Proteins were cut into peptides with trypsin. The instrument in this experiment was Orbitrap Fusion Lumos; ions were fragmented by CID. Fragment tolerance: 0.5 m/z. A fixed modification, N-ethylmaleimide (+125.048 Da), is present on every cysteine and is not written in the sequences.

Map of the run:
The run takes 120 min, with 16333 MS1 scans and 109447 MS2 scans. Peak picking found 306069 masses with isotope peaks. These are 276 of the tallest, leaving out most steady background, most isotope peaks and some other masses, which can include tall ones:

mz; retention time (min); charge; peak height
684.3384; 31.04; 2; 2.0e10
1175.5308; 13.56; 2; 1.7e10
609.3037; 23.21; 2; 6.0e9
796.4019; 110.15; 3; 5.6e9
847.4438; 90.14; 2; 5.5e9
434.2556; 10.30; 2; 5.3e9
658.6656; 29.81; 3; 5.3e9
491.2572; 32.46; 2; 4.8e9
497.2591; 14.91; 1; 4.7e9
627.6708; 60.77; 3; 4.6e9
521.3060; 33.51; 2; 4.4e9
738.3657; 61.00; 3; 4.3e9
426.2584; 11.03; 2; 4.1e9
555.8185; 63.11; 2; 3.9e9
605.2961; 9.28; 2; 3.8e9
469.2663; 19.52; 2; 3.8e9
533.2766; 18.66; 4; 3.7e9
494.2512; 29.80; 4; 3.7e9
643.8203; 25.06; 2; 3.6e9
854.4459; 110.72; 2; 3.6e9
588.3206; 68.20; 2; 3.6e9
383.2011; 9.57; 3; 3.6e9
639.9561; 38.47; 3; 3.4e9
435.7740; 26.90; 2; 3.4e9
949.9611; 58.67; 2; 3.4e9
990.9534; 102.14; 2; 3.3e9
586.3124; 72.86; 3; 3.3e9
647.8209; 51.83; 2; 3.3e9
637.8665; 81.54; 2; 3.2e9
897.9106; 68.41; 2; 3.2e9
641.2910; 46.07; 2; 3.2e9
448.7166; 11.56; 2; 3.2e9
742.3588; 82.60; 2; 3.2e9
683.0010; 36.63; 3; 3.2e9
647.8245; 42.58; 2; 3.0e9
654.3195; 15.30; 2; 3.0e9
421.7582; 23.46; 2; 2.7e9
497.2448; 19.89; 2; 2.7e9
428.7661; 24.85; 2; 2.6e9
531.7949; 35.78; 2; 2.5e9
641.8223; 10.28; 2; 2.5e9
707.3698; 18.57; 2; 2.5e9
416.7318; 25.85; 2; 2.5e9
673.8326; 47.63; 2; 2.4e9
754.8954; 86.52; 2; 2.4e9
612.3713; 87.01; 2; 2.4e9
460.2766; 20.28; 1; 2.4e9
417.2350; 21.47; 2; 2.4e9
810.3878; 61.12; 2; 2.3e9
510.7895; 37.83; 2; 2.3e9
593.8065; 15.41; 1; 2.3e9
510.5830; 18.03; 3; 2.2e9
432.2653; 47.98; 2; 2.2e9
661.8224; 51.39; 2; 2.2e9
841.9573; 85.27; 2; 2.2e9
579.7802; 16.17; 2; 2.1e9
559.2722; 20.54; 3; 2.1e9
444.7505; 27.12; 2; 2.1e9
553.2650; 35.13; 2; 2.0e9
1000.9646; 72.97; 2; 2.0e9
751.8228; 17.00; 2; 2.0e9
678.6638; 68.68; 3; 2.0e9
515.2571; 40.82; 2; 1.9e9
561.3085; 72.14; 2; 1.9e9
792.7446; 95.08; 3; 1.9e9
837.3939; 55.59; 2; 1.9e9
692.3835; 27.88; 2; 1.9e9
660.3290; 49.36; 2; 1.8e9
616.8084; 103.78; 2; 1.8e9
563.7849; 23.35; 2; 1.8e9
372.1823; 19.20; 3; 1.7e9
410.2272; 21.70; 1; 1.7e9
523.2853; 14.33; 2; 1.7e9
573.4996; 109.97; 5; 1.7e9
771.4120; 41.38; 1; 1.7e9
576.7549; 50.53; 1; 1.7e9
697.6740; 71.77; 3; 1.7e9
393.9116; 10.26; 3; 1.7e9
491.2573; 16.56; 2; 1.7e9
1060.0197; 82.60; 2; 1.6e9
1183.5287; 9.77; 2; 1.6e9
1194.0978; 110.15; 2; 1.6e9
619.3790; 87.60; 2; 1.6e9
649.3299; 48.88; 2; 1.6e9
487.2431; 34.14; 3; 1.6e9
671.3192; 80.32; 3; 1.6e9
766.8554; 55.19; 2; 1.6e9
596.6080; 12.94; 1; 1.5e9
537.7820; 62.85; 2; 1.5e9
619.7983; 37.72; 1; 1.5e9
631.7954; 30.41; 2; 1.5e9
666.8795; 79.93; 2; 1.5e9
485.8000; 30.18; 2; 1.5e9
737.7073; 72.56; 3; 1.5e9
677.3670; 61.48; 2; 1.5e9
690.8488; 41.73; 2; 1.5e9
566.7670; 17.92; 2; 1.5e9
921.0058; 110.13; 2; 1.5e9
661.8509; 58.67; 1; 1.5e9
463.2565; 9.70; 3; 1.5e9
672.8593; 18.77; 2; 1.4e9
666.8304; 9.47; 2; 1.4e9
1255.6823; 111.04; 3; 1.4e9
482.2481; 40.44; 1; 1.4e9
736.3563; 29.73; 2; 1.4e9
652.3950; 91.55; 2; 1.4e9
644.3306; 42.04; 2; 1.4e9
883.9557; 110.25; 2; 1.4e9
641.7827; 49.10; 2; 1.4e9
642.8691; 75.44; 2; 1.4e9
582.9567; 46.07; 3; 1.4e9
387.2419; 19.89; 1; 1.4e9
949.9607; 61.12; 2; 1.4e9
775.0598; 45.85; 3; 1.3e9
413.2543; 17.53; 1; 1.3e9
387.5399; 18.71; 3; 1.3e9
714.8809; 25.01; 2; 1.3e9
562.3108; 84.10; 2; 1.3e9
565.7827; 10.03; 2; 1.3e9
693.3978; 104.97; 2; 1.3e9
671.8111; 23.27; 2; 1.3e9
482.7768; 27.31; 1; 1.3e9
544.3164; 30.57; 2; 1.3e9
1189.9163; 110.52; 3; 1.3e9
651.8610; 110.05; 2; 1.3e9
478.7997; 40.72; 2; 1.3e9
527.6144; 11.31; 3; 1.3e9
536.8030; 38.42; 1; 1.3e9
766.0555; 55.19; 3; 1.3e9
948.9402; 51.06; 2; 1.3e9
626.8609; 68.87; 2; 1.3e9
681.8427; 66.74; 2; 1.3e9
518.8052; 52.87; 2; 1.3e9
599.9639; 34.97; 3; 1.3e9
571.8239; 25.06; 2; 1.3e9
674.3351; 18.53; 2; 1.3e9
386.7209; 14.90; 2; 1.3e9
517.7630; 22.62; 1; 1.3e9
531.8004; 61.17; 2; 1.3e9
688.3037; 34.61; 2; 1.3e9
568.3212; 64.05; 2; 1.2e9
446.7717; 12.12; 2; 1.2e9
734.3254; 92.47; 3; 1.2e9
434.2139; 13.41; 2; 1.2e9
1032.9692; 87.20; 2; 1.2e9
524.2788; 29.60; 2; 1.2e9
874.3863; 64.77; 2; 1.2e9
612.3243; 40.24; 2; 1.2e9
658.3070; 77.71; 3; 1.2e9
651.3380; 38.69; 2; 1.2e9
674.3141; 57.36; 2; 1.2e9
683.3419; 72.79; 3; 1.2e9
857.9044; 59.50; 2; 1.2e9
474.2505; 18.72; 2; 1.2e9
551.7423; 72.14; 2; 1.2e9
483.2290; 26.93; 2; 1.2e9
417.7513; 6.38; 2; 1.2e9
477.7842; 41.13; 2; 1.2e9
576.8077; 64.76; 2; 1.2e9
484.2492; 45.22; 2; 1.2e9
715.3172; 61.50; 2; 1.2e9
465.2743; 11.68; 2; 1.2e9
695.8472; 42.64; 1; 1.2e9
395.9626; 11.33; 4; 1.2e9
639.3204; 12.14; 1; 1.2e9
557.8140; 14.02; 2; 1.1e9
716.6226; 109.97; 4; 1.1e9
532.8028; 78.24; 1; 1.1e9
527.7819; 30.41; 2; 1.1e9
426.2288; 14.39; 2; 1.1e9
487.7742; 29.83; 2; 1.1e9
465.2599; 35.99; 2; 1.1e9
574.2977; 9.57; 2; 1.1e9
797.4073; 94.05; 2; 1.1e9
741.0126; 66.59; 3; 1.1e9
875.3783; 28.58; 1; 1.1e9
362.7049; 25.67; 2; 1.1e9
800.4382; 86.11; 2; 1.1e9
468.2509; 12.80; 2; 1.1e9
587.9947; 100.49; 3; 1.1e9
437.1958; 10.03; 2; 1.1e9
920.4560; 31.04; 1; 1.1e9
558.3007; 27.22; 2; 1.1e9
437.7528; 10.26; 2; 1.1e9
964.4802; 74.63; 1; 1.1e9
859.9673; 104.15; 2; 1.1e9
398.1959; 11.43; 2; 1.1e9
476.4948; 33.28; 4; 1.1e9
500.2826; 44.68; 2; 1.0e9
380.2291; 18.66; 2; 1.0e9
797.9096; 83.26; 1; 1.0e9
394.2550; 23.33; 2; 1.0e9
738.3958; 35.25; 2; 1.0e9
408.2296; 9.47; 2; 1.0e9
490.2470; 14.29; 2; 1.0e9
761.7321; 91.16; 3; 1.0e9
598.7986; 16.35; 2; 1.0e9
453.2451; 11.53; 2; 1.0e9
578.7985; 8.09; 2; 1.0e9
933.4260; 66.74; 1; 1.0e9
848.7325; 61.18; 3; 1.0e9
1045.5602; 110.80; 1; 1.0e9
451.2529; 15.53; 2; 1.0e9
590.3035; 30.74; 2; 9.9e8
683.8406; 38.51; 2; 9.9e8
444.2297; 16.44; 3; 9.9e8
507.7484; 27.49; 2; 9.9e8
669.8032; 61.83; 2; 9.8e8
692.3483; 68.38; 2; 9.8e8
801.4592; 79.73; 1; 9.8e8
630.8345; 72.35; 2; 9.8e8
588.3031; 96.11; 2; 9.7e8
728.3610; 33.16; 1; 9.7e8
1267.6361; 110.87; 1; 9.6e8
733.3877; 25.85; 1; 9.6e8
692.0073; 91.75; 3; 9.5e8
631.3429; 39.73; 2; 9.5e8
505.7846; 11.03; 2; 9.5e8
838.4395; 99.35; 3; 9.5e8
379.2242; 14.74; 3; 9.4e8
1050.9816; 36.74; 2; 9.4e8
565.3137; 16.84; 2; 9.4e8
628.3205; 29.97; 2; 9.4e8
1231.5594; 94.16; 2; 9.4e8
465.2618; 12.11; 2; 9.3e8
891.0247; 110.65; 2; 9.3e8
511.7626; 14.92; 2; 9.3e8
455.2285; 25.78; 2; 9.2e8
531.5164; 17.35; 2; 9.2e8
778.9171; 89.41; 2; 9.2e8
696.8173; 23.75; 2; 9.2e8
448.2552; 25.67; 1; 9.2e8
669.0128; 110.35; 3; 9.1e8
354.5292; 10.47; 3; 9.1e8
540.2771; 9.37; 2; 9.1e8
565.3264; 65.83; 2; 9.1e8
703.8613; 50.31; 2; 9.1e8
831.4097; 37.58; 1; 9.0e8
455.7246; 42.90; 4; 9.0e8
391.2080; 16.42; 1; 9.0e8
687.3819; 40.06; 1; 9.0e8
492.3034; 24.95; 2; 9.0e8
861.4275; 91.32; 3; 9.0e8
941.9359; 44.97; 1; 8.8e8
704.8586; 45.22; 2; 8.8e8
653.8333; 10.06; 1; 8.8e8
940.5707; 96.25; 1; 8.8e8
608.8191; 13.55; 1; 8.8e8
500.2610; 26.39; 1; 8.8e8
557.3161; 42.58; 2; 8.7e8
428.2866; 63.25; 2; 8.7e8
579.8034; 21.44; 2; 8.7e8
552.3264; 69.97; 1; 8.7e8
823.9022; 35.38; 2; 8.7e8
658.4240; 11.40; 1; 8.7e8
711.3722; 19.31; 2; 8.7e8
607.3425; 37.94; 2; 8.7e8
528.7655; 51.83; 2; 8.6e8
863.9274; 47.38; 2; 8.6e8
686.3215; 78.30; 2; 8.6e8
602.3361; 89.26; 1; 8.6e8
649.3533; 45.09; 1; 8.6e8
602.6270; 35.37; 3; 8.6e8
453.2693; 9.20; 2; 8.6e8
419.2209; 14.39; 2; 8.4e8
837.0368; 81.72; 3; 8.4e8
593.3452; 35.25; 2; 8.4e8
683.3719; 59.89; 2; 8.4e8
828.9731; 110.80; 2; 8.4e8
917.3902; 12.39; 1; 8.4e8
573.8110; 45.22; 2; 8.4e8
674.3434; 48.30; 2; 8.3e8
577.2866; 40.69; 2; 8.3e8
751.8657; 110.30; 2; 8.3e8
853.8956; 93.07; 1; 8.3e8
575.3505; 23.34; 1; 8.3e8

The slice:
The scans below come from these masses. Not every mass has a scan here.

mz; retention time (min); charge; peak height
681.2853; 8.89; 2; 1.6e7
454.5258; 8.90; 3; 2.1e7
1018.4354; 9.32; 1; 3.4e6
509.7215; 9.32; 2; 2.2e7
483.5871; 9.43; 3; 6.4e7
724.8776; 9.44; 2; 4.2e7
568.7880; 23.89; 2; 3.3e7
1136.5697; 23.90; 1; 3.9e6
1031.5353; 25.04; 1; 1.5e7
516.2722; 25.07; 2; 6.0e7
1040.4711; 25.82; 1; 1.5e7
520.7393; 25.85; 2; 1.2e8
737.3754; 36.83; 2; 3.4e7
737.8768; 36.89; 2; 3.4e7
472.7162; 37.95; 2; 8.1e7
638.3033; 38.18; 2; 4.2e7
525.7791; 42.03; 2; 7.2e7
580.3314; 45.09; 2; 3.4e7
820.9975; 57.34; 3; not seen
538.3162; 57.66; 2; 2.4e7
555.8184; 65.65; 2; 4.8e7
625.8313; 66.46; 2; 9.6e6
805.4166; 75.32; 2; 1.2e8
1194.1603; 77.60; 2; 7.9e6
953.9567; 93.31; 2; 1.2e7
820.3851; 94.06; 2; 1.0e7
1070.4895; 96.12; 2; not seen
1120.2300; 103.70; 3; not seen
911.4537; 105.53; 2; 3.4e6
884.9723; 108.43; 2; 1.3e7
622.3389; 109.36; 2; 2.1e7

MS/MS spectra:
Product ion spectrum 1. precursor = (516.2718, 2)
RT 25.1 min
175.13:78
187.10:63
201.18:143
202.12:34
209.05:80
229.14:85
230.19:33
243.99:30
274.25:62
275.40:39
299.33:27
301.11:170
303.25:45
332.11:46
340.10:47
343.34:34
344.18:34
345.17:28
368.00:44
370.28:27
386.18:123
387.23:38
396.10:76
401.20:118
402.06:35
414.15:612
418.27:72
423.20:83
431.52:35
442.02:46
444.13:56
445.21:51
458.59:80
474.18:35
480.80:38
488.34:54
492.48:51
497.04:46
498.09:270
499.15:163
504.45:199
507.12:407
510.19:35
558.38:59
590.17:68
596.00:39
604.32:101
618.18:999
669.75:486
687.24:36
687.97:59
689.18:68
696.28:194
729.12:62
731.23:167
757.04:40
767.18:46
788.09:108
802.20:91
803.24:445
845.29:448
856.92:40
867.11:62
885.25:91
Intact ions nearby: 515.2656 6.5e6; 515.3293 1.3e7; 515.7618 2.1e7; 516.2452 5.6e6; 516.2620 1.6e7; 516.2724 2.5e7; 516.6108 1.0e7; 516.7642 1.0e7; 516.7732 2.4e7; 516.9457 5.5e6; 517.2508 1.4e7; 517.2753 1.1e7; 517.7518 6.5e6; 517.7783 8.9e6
Interpretation: DAGGITVDGVK
Confidence: very strong, 99%
Alternative assignments: n/a
Peaks accounted for: b3 = 243.99, b5-H2O = 396.10, b5 or y9-H2O++ = 414.15, y9++ = 423.20, y10++ = 458.59, b6-H2O = 497.04, prec-H2O++ = 507.12, y6 = 618.18, b8 = 729.12, y7 = 731.23, y9 = 845.29, b10 = 885.25

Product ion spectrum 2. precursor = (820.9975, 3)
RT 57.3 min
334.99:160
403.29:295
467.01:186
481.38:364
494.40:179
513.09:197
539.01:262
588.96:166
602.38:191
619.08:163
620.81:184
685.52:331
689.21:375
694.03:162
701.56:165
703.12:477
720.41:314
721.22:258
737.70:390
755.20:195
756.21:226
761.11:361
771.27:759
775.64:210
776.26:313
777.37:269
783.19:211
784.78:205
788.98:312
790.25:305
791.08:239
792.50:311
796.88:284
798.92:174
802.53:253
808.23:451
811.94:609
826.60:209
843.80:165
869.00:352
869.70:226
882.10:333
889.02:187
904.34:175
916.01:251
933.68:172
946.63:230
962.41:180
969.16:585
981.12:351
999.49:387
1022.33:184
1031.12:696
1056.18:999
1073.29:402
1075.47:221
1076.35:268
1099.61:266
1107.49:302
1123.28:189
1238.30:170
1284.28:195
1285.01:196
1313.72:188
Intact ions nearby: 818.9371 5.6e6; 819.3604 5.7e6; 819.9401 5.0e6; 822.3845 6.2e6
Interpretation: DELHHSGWNTCSSCFGDSTK
Confidence: very strong, 99%
Alternative assignments: n/a
Peaks accounted for: y3 = 334.99, a4 = 467.01, b8++ = 481.38, b10++ = 588.96, b11++ = 703.12, b7 = 776.26, b13++ = 790.25, y7 = 882.10, b14++ = 904.34, b8 = 962.41, y8 = 969.16, y9 = 1056.18, b9 = 1076.35, b18++ = 1107.49, y10 = 1284.28

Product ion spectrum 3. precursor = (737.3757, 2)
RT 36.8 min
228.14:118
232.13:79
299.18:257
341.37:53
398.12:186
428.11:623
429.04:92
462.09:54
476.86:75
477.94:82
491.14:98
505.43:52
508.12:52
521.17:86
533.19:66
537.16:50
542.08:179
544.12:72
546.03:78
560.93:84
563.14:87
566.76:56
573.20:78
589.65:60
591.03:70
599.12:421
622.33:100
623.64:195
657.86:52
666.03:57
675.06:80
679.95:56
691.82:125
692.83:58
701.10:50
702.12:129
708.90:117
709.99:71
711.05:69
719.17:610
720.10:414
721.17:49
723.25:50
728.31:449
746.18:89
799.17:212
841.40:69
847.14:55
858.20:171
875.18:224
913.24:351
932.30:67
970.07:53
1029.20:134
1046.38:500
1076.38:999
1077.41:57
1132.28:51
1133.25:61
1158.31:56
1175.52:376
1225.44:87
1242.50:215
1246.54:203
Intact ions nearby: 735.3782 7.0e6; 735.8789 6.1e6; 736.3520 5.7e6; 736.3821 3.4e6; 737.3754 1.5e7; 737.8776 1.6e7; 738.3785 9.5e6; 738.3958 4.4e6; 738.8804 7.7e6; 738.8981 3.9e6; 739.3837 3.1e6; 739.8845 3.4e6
Interpretation: NLAVYNAEGNPVGR
Confidence: very strong, 99%
Alternative assignments: n/a
Peaks accounted for: b2 = 228.14, y2 = 232.13, b3 = 299.18, b4 = 398.12, y4 = 428.11, y4 isotope = 429.04, a5 = 533.19, y5 = 542.08, b5-NH3 = 544.12, b5 = 560.93, y6 = 599.12, y12++ = 623.64, b6 = 675.06, b7 = 746.18, y8 = 799.17, b8-NH3 = 858.20, b8 = 875.18, y9 = 913.24, b9 = 932.30, b10-NH3 = 1029.20, b10 = 1046.38, y10 = 1076.38, y10 isotope = 1077.41, y11-NH3 = 1158.31, y11 = 1175.52, b12-NH3 = 1225.44, b12 = 1242.50, y12 = 1246.54

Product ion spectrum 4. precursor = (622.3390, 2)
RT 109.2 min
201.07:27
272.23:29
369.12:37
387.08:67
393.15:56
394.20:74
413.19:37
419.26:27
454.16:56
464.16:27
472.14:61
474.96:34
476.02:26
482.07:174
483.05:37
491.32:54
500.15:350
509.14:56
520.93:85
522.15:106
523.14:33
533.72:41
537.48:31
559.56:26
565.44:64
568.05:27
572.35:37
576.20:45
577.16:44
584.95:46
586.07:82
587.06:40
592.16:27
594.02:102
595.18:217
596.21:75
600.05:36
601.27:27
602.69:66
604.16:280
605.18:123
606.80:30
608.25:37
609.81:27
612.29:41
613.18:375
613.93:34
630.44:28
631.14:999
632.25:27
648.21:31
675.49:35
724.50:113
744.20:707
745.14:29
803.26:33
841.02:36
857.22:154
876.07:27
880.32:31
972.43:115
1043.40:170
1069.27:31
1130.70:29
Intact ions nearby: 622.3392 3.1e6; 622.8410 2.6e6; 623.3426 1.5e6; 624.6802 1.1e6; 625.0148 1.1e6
Interpretation: SLADILPDMIR
Confidence: very strong, 99%
Alternative assignments: n/a
Peaks accounted for: b2 = 201.07, b4-H2O = 369.12, b4 = 387.08, a5 = 472.14, b5-H2O = 482.07, b5-H2O isotope = 483.05, b5 = 500.15, y9++ = 522.15, b6-H2O = 595.18, b6-H2O isotope = 596.21, y5 = 631.14, y5 isotope = 632.25, y6 = 744.20, y6 isotope = 745.14, y7 = 857.22, y8 = 972.43, y9 = 1043.40

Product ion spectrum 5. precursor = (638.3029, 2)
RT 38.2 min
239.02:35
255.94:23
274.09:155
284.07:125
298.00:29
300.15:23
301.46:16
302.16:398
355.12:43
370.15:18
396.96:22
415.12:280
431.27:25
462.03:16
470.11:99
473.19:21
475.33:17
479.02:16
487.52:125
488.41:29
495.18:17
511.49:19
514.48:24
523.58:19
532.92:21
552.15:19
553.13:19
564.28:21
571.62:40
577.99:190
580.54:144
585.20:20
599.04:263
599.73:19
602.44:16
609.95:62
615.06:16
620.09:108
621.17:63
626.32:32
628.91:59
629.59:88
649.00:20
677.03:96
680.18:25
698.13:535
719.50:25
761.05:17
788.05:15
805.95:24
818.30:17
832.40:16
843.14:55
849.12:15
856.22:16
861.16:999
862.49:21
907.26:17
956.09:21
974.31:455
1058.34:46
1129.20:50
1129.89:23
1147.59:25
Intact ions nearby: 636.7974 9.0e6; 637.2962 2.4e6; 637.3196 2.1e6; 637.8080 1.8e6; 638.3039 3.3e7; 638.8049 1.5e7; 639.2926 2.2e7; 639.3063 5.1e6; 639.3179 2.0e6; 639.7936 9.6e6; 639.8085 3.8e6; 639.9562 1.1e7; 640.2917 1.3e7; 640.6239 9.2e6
Interpretation: DWLYVEDHAK
Confidence: very strong, 99%
Alternative assignments: n/a
Peaks accounted for: a2 = 274.09, b2-H2O = 284.07, y5++ = 300.15, b2 = 302.16, y3 = 355.12, b3-H2O = 396.96, b3 = 415.12, y7++ = 431.27, y4 = 470.11, y8++ = 487.52, b4 = 577.99, y9++ = 580.54, y5 = 599.04, b5 = 677.03, y6-H2O = 680.18, y6 = 698.13, y7-H2O = 843.14, y7 = 861.16, y8 = 974.31, b8 = 1058.34, b9 = 1129.20

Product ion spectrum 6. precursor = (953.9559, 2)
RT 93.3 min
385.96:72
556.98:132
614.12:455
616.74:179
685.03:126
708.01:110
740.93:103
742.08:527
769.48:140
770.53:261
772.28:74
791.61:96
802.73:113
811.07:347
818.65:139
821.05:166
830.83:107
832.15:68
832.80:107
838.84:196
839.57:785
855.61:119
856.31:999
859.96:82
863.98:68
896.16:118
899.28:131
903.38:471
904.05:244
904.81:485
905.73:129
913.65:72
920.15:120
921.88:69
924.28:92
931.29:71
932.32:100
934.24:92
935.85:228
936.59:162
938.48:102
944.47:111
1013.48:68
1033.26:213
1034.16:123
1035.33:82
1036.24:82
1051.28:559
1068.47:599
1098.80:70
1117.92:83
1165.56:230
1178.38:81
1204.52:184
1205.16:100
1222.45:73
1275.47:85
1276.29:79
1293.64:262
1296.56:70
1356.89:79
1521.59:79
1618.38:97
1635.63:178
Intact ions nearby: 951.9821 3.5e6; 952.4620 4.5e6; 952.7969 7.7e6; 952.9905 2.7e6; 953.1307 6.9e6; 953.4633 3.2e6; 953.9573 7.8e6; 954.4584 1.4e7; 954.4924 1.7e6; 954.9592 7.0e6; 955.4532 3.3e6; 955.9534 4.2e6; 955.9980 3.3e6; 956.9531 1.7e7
Interpretation: DLGPCDILVNGAGGNNPR
Confidence: very strong, 99%
Alternative assignments: n/a
Peaks accounted for: y3 = 385.96, y5 = 556.98, y6 = 614.12, y7 = 685.03, b6-H2O = 708.01, y8 = 742.08, y16++ or b7 = 839.57, y9 = 856.31, a8 = 924.28, b8-H2O = 934.24, b9-H2O = 1033.26, b9-H2O isotope = 1034.16, b9 = 1051.28, y11 = 1068.47, b10 = 1165.56, b11-H2O = 1204.52, b11 = 1222.45, b12-H2O = 1275.47, b12-H2O isotope = 1276.29, b12 = 1293.64, y13 = 1296.56, b15 = 1521.59, b16 = 1635.63

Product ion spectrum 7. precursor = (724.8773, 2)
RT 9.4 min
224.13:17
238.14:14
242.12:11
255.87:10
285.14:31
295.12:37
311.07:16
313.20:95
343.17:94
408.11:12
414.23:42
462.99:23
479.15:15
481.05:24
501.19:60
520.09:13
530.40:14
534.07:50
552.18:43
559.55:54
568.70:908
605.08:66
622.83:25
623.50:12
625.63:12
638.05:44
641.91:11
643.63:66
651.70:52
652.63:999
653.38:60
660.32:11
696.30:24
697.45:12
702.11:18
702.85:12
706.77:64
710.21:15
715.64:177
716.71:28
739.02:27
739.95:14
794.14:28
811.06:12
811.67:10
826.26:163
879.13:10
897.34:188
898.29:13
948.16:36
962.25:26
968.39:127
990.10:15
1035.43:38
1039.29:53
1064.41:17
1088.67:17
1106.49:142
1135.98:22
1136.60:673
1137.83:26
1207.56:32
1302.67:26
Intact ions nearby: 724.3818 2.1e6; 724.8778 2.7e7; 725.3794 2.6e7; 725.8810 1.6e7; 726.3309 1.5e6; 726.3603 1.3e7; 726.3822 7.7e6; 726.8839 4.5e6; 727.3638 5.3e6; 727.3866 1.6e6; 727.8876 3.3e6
Interpretation: GSPAPAAASTHSAPVK
Confidence: very strong, 99%
Alternative assignments: n/a
Peaks accounted for: a4 = 285.14, b4-H2O = 295.12, b4 = 313.20, y3 = 343.17, y4 = 414.23, b6-H2O = 462.99, b6 = 481.05, y5 = 501.19, b7-H2O = 534.07, b7 = 552.18, y12++ = 568.70, b8-H2O = 605.08, y14++ = 652.63, y15++ = 696.30, prec-H2O++ = 715.64, y8 = 826.26, y9 = 897.34, y9 isotope = 898.29, b11 = 948.16, y10 = 968.39, b12 = 1035.43, y11 = 1039.29, b13 = 1106.49, y12 = 1136.60, y13 = 1207.56, b15 = 1302.67

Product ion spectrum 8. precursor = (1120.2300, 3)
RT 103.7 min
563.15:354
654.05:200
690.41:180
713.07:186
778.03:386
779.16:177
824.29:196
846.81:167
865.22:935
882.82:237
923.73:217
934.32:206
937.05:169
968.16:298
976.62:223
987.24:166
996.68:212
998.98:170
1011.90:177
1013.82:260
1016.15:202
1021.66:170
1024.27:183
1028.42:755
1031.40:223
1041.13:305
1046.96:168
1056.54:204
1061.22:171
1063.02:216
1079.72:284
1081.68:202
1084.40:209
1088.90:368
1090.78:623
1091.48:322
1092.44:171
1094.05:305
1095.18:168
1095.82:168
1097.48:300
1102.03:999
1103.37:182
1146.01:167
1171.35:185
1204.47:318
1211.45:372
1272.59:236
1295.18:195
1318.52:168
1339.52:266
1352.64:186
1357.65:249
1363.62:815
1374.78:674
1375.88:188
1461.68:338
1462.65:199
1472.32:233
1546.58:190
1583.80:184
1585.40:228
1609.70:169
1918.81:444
Interpretation: no peptide assigned

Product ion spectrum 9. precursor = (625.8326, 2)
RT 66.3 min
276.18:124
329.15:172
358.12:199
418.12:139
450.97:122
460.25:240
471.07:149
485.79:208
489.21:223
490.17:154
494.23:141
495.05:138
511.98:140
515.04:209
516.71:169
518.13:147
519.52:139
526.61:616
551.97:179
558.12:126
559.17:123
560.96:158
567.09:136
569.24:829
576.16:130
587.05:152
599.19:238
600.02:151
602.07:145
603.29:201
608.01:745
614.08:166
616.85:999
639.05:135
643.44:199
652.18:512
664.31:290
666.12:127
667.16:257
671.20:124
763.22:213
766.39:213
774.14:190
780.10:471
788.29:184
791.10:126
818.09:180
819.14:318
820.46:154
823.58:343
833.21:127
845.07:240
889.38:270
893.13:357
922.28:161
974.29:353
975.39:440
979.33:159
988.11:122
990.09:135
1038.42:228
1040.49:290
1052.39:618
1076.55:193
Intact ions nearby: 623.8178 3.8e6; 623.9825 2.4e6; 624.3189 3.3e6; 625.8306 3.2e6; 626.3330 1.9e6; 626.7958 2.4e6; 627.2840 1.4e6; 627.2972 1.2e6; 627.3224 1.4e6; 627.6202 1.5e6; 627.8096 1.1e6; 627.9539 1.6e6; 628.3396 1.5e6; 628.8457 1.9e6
Interpretation: LPFLQYAENR
Confidence: very strong, 99%
Alternative assignments: n/a
Peaks accounted for: b3 = 358.12, y3 = 418.12, b4 or y4-H2O = 471.07, y4 = 489.21, y9++ = 569.24, b5 = 599.19, prec-H2O++ = 616.85, y5 = 652.18, y6-NH3 = 763.22, y6 = 780.10, b7 = 833.21, y7 = 893.13, y8 = 1040.49, b9 = 1076.55

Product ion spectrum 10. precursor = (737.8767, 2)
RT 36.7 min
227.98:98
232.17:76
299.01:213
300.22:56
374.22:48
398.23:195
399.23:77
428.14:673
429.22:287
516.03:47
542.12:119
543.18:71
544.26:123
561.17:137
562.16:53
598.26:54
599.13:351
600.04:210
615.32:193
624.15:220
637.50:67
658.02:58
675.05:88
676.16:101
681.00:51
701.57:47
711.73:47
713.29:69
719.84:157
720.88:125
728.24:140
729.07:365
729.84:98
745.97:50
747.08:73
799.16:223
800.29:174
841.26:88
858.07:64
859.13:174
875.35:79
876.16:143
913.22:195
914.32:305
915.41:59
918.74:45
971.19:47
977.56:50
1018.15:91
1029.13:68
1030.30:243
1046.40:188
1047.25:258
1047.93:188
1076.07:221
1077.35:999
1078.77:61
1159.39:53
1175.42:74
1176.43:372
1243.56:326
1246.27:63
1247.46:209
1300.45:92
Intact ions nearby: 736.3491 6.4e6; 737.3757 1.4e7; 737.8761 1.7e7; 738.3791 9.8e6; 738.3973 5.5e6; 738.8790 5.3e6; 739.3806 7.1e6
Interpretation: NLAVYNAEGNPVGR at M+1
Confidence: moderate, 80%
Alternative assignments: NLAVYN[Deamidated]AEGNPVGR, very weak, 15%
Either deamidation, or the instrument picked a heavier isotope.
Peaks accounted for (top candidate): b2 = 227.98, y2 = 232.17, b3 = 299.01, b4 = 398.23, y4 = 428.14, y5 = 542.12, b5-NH3 = 544.26, b5 = 561.17, b5 isotope = 562.16, y6 = 599.13, y12++ = 624.15, b6-NH3 = 658.02, b6 = 675.05, y8 = 799.16, b8 = 875.35, y9 = 913.22, b9-H2O = 914.32, b10 = 1046.40, y11 = 1175.42, y12 = 1246.27

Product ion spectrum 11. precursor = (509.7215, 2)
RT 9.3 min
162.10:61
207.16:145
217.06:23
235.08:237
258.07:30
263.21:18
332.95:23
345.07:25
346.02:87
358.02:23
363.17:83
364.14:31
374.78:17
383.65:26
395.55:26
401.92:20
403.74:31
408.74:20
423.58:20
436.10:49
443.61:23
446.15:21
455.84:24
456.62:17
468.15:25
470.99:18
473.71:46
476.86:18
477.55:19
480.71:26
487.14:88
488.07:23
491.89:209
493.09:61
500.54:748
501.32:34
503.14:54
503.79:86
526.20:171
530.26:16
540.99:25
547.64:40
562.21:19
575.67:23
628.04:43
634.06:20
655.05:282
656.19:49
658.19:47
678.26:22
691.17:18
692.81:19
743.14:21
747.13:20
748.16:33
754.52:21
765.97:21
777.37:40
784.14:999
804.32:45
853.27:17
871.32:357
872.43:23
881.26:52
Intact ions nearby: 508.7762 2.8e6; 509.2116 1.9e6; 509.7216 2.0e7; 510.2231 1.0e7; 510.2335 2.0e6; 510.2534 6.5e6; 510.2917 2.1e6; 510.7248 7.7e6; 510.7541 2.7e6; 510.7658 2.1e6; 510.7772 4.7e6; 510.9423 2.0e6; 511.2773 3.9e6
Interpretation: FSEEYSEK
Confidence: very strong, 99%
Alternative assignments: n/a
Peaks accounted for: a2 = 207.16, b2-H2O = 217.06, b2 = 235.08, y2-H2O = 258.07, y3-H2O = 345.07, b3-H2O or y3-NH3 = 346.02, y3 = 363.17, b3 = 364.14, y7++ = 436.10, b4 = 493.09, prec-H2O++ = 500.54, y4 = 526.20, y5 = 655.05, b5 = 656.19, b6 = 743.14, y6 = 784.14, y7 = 871.32, y7 isotope = 872.43

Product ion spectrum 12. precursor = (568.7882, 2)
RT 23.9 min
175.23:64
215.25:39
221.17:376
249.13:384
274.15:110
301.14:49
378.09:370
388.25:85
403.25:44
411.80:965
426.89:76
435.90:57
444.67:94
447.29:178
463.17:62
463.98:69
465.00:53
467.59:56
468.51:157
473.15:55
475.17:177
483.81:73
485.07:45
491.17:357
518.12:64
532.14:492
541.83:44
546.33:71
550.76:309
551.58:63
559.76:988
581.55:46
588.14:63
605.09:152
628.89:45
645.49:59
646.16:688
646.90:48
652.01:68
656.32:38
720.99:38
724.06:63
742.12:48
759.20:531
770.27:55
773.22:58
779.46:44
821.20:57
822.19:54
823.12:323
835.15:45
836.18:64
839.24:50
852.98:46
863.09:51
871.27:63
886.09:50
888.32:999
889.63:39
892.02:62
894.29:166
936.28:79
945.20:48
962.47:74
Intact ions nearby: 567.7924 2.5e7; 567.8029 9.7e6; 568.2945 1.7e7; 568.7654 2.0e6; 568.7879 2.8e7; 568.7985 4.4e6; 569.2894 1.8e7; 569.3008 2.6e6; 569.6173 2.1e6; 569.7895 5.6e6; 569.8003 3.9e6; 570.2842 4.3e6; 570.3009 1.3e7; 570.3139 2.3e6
Interpretation: TFELNGSNVR
Confidence: very strong, 99%
Alternative assignments: n/a
Peaks accounted for: y1 = 175.23, a2 = 221.17, b2 = 249.13, y2 = 274.15, b3 = 378.09, y3 = 388.25, y8++ = 444.67, a4 = 463.17, b4-H2O = 473.15, y4 = 475.17, b4 = 491.17, y5 = 532.14, prec-H2O++ = 559.76, b5-NH3 = 588.14, b5 = 605.09, y6 = 646.16, y7 = 759.20, y8-NH3 = 871.27, y8 = 888.32, b9 = 962.47

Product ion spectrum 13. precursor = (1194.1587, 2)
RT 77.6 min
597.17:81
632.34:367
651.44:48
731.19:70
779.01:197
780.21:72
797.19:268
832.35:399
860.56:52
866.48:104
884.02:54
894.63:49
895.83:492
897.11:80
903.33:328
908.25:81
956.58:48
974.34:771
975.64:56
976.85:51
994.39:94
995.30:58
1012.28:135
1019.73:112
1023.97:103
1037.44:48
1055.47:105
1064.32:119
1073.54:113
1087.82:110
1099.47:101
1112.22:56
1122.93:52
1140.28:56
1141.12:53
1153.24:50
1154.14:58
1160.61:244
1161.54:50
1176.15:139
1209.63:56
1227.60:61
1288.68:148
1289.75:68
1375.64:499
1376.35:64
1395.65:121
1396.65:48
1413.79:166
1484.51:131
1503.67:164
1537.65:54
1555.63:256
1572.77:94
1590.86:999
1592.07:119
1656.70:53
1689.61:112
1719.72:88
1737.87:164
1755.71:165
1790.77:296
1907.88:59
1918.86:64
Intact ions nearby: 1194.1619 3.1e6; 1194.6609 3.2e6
Interpretation: IVQQQTVSQSQSVAATVSTIAIK
Confidence: very strong, 99%
Alternative assignments: n/a
Peaks accounted for: b5 = 597.17, y6 = 632.34, y7 = 731.19, b7 = 797.19, y8 = 832.35, b8-H2O = 866.48, y18++ = 895.83, y9 = 903.33, y10-H2O = 956.58, y10 = 974.34, b9-H2O = 994.39, b9 = 1012.28, y20++ = 1023.97, y11-H2O = 1055.47, y11 = 1073.54, y21++ = 1087.82, b10 = 1099.47, y12 = 1160.61, y12 isotope = 1161.54, b11-H2O = 1209.63, b11 = 1227.60, y13 = 1288.68, y13 isotope = 1289.75, y14 = 1375.64, b13-H2O = 1395.65, b13 = 1413.79, b14 = 1484.51, y15 = 1503.67, b15-H2O = 1537.65, b15 = 1555.63, y16-H2O = 1572.77, y16 = 1590.86, b16 = 1656.70, y17 = 1689.61, b17-H2O = 1737.87, b17 = 1755.71, y18 = 1790.77, y19 = 1918.86

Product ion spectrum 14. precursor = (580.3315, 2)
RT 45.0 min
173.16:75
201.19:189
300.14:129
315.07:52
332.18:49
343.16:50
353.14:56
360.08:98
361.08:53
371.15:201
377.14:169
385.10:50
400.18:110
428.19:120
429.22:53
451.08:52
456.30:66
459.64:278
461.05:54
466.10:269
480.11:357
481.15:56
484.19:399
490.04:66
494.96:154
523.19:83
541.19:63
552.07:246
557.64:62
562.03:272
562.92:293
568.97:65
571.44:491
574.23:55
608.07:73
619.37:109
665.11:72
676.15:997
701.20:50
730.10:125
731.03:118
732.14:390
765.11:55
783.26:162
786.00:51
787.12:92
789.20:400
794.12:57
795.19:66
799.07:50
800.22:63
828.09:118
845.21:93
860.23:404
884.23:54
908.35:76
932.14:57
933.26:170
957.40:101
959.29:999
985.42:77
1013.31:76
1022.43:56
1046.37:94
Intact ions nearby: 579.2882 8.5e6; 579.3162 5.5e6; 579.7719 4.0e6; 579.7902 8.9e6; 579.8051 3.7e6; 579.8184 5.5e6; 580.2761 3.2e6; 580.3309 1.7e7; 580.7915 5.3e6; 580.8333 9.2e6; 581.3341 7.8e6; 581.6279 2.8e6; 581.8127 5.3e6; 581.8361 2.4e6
Interpretation: TVVAIGEITEK
Confidence: very strong, 99%
Alternative assignments: n/a
Peaks accounted for: a2 = 173.16, b2 = 201.19, b3 = 300.14, a4 = 343.16, b4-H2O = 353.14, y3-NH3 = 360.08, b4 = 371.15, y3 = 377.14, b5-H2O = 466.10, y9++ = 480.11, b5 = 484.19, y4 = 490.04, b6-H2O = 523.19, b6 = 541.19, prec-H2O++ = 571.44, y5 = 619.37, y6 = 676.15, b8 = 783.26, y7 = 789.20, y8 = 860.23, b9 = 884.23, y9 = 959.29, a10 = 985.42, b10 = 1013.31

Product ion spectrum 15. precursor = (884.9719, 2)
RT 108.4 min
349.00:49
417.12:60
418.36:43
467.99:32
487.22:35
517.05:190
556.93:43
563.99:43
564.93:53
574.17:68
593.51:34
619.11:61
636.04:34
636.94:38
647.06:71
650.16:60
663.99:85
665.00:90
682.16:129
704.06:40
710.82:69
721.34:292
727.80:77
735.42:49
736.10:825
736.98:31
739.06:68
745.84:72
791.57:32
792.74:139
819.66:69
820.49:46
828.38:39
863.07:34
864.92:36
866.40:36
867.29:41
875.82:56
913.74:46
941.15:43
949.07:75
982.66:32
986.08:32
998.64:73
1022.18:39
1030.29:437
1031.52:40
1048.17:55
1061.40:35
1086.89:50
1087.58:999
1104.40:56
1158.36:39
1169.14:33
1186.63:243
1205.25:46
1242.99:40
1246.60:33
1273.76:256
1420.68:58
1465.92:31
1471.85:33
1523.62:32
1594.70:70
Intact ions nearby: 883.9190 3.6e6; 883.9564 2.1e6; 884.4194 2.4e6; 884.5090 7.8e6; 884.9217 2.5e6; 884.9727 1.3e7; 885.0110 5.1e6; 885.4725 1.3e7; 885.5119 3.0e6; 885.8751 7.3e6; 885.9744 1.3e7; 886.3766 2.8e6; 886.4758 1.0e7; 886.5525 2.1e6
Interpretation: YNAFSVGPLVAYQLAR
Confidence: very strong, 99%
Alternative assignments: n/a
Peaks accounted for: b3 = 349.00, a4 = 467.99, y4 = 487.22, y5 = 650.16, b6-H2O = 663.99, b6-NH3 = 665.00, b6 = 682.16, y13++ = 710.82, y6 = 721.34, b7 = 739.06, prec-H2O++ = 875.82, y9 = 1030.29, y10 = 1087.58, y11 = 1186.63, y12 = 1273.76, y13 = 1420.68, b14 = 1523.62, b15 = 1594.70

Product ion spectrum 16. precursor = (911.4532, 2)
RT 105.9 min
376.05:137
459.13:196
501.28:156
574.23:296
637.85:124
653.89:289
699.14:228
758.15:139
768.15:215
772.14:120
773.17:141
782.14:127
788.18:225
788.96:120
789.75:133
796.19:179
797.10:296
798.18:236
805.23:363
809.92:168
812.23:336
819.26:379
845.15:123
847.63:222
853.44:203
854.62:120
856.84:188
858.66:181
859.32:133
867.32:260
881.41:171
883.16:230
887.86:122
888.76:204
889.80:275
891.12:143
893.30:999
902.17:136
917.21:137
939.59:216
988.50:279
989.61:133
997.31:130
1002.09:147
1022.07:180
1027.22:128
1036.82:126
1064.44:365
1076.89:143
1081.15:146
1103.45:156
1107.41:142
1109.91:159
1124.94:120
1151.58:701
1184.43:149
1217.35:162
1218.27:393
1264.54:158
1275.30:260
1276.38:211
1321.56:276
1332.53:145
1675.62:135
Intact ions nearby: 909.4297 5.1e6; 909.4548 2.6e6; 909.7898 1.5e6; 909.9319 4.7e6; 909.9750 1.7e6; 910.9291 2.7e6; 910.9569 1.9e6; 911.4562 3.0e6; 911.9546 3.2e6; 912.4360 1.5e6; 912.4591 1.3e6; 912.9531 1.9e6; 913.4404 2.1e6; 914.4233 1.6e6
Interpretation: ANWEGLSFETLDAIQK
Confidence: very strong, 99%
Alternative assignments: n/a
Peaks accounted for: y4 or y8++ = 459.13, y5 = 574.23, b7 = 758.15, y14++ = 819.26, y9 = 1064.44, a10 = 1107.41, y10 = 1151.58, y11 = 1264.54, y12 = 1321.56, b15 = 1675.62

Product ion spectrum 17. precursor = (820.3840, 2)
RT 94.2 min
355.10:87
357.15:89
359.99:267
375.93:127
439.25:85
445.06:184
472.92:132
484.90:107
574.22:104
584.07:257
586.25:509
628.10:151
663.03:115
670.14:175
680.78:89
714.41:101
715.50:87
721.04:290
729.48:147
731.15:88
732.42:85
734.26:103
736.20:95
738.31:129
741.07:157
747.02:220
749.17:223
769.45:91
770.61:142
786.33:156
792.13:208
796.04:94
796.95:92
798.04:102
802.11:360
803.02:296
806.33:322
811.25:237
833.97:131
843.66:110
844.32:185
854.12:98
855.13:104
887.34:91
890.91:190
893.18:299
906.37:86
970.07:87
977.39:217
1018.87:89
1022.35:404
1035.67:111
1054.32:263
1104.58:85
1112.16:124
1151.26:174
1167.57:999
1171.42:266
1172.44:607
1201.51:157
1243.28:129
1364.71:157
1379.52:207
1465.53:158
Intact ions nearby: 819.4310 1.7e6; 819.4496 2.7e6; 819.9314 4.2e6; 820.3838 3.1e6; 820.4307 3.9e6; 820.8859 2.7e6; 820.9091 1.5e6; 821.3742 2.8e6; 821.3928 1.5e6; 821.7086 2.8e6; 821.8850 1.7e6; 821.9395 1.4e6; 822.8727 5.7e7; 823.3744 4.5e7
Interpretation: LFDLEESGYFYTR
Confidence: very strong, 99%
Alternative assignments: n/a
Peaks accounted for: b3 = 375.93, y3 = 439.25, y4 = 586.25, y5-H2O = 731.15, b6 = 747.02, y5 = 749.17, y6 = 806.33, prec-H2O++ = 811.25, y7 = 893.18, y8 = 1022.35, b9 = 1054.32, y9 = 1151.26, b10 = 1201.51, y11 = 1379.52, b12 = 1465.53

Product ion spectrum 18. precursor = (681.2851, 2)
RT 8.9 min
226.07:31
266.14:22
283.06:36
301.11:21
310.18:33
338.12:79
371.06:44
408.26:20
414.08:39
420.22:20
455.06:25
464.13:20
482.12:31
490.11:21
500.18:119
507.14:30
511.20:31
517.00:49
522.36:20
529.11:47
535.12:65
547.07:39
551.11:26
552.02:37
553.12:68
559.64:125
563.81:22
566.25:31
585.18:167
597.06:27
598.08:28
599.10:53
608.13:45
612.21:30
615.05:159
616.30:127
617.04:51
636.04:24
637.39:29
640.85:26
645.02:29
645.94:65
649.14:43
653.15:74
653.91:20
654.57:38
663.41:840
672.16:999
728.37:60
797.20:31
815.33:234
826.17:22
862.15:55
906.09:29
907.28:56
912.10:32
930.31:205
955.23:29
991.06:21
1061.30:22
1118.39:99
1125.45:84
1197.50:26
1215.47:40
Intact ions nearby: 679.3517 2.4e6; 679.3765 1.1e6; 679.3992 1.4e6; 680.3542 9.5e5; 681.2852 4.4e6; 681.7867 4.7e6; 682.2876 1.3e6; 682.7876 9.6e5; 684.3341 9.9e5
Interpretation: ENGMDSLDESHK
Confidence: very strong, 99%
Alternative assignments: n/a
Peaks accounted for: b2-H2O = 226.07, y2-H2O = 266.14, b3-H2O = 283.06, b3 = 301.11, y3 = 371.06, b4-H2O = 414.08, y4-H2O = 482.12, y4 = 500.18, b5-H2O = 529.11, b5 = 547.07, y10++ = 559.64, y5 = 615.05, prec-H2O++ = 672.16, y6 = 728.37, y7-H2O = 797.20, y7 = 815.33, b8 = 862.15, y8 = 930.31, y10 = 1118.39

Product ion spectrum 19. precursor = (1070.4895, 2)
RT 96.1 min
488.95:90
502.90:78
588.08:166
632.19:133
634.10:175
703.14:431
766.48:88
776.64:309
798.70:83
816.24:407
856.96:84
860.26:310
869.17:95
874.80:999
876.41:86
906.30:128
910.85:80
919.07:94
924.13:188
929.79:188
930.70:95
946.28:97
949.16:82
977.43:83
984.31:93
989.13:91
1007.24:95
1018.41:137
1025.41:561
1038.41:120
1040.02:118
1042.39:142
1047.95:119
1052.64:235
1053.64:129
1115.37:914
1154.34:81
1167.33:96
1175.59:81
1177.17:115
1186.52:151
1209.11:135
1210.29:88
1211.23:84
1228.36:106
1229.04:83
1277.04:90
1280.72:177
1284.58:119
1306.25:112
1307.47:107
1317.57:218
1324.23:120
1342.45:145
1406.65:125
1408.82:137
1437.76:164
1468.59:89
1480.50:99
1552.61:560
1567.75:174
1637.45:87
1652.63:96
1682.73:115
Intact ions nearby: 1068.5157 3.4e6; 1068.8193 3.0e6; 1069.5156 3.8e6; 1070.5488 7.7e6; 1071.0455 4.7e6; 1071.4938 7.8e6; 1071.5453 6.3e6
Interpretation: LNDDDSYMQEIIAEDIQK
Confidence: very strong, 99%
Alternative assignments: n/a
Peaks accounted for: y4 = 502.90, y5 = 632.19, y6 = 703.14, y7 = 816.24, y10 = 1186.52, y11 = 1317.57, y12 = 1480.50, y13 = 1567.75, b14 = 1637.45, y14 = 1682.73

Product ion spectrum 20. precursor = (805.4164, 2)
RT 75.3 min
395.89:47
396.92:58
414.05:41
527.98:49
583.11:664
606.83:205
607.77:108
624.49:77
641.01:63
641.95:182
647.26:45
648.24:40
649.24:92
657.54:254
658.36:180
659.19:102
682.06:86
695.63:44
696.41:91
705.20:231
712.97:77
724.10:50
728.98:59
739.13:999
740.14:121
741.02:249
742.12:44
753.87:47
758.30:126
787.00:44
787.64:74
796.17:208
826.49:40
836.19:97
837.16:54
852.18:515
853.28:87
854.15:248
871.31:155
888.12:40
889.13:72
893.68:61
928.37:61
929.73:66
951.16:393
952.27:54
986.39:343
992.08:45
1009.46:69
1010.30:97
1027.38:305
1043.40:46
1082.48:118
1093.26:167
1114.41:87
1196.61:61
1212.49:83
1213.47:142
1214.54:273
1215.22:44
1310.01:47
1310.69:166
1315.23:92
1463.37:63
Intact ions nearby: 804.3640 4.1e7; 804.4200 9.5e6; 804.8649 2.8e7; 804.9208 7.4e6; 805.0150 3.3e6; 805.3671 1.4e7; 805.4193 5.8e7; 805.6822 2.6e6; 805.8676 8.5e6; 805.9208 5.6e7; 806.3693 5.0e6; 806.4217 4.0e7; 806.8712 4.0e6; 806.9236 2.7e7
Interpretation: SLVNNMVIGVSEGYK
Confidence: very strong, 99%
Alternative assignments: n/a
Peaks accounted for: b4-H2O = 395.89, b4-NH3 = 396.92, b4 = 414.05, b5 = 527.98, y5 = 583.11, b6-H2O = 641.01, b6-NH3 = 641.95, y6 = 682.06, y13-H2O++ = 696.41, y13++ = 705.20, y7 = 739.13, b7 = 758.30, prec-H2O++ = 796.17, y8 = 852.18, b8 = 871.31, b9 = 928.37, y9 = 951.16, y9 isotope = 952.27, b10-H2O = 1009.46, b10-NH3 = 1010.30, b10 = 1027.38, y10 = 1082.48, b11 = 1114.41, y11 = 1196.61, y12 = 1310.69

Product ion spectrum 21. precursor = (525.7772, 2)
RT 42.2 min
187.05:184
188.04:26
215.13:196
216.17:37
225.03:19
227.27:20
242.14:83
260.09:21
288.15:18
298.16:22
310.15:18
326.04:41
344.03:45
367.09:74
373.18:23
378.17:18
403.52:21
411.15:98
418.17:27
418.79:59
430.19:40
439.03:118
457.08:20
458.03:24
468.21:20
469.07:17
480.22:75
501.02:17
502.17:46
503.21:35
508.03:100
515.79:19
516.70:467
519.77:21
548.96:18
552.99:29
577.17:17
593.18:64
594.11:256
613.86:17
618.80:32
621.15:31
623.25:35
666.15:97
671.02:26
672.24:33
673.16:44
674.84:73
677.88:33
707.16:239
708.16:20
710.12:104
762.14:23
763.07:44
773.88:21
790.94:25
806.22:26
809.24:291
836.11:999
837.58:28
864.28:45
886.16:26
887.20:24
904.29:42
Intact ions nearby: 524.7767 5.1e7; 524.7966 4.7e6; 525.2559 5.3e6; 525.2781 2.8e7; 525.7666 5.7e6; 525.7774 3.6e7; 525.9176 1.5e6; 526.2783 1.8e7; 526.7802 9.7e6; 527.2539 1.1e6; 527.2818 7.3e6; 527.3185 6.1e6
Interpretation: DVENYGLLK
Confidence: very strong, 99%
Alternative assignments: n/a
Peaks accounted for: a2 = 187.05, b2 = 215.13, y2-H2O = 242.14, y2 = 260.09, b3-H2O = 326.04, b3 = 344.03, y3 = 373.18, y4 = 430.19, b4 = 458.03, prec-H2O++ = 516.70, b5 = 621.15, y6 = 707.16, y6 isotope = 708.16, y7 = 836.11, b8 = 904.29

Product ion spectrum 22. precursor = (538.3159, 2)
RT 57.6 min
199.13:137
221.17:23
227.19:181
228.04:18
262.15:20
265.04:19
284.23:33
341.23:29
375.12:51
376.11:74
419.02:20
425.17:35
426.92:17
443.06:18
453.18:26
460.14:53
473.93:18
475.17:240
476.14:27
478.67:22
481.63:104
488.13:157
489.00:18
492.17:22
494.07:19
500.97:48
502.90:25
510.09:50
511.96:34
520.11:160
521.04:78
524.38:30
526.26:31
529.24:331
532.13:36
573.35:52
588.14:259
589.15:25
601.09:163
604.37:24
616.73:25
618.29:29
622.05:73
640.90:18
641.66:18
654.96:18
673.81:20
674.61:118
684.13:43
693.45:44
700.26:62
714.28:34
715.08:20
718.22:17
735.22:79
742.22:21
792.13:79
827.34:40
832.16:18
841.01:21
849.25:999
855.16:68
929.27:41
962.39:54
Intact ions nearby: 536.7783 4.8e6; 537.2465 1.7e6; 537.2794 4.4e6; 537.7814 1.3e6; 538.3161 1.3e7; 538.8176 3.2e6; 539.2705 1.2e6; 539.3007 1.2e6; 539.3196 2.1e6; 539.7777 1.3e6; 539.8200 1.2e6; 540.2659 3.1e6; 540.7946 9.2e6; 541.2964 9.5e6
Interpretation: ILGGFIVNSR
Confidence: very strong, 99%
Alternative assignments: n/a
Peaks accounted for: a2 = 199.13, b2 = 227.19, y3 = 376.11, y8++ = 425.17, a5 = 460.14, y4 = 475.17, y4 isotope = 476.14, y9++ = 481.63, b5 = 488.13, b5 isotope = 489.00, prec-H2O++ = 529.24, y5 = 588.14, y5 isotope = 589.15, b6 = 601.09, b7 = 700.26, y6 = 735.22, y8 = 849.25, y9 = 962.39

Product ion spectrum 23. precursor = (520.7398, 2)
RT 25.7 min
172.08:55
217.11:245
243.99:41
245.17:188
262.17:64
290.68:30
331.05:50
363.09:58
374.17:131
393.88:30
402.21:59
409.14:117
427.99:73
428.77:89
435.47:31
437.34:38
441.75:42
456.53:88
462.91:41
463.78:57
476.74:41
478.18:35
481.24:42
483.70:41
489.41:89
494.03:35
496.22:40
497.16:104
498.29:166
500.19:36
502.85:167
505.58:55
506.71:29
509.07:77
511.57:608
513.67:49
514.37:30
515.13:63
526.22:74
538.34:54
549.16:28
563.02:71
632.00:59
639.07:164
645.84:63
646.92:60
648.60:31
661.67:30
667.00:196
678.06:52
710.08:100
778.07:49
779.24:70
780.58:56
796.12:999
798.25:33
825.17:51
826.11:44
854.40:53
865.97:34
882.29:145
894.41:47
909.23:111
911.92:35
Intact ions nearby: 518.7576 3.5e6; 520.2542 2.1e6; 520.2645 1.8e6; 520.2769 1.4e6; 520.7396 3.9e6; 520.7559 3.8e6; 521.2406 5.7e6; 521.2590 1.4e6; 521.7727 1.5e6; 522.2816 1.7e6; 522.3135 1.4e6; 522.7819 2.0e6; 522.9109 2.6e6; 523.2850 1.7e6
Interpretation: MLEEEFSR
Confidence: very strong, 99%
Alternative assignments: n/a
Peaks accounted for: a2 = 217.11, b2 = 245.17, y2 = 262.17, b3 = 374.17, y3 = 409.14, prec-H2O++ = 511.57, y5 = 667.00, y6 = 796.12, y7 = 909.23

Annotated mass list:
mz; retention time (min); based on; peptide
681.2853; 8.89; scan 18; ENGMDSLDESHK
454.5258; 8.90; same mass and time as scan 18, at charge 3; ENGMDSLDESHK
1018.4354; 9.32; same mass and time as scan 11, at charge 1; FSEEYSEK
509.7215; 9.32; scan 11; FSEEYSEK
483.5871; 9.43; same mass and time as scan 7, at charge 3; GSPAPAAASTHSAPVK
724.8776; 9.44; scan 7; GSPAPAAASTHSAPVK
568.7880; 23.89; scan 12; TFELNGSNVR
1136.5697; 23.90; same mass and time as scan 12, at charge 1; TFELNGSNVR
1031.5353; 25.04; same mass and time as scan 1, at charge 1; DAGGITVDGVK
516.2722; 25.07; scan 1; DAGGITVDGVK
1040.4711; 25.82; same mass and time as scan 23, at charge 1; MLEEEFSR
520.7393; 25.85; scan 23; MLEEEFSR
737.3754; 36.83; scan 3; NLAVYNAEGNPVGR
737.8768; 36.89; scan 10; NLAVYNAEGNPVGR at M+1 (uncertain)
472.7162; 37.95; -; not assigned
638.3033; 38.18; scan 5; DWLYVEDHAK
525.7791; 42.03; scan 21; DVENYGLLK
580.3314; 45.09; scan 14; TVVAIGEITEK
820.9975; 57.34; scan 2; DELHHSGWNTCSSCFGDSTK
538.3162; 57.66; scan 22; ILGGFIVNSR
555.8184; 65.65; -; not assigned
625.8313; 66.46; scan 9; LPFLQYAENR
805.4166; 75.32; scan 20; SLVNNMVIGVSEGYK
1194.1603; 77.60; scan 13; IVQQQTVSQSQSVAATVSTIAIK
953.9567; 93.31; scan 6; DLGPCDILVNGAGGNNPR
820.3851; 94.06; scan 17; LFDLEESGYFYTR
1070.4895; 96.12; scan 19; LNDDDSYMQEIIAEDIQK
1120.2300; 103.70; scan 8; not assigned
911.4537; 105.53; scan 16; ANWEGLSFETLDAIQK
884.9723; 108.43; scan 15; YNAFSVGPLVAYQLAR
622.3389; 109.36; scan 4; SLADILPDMIR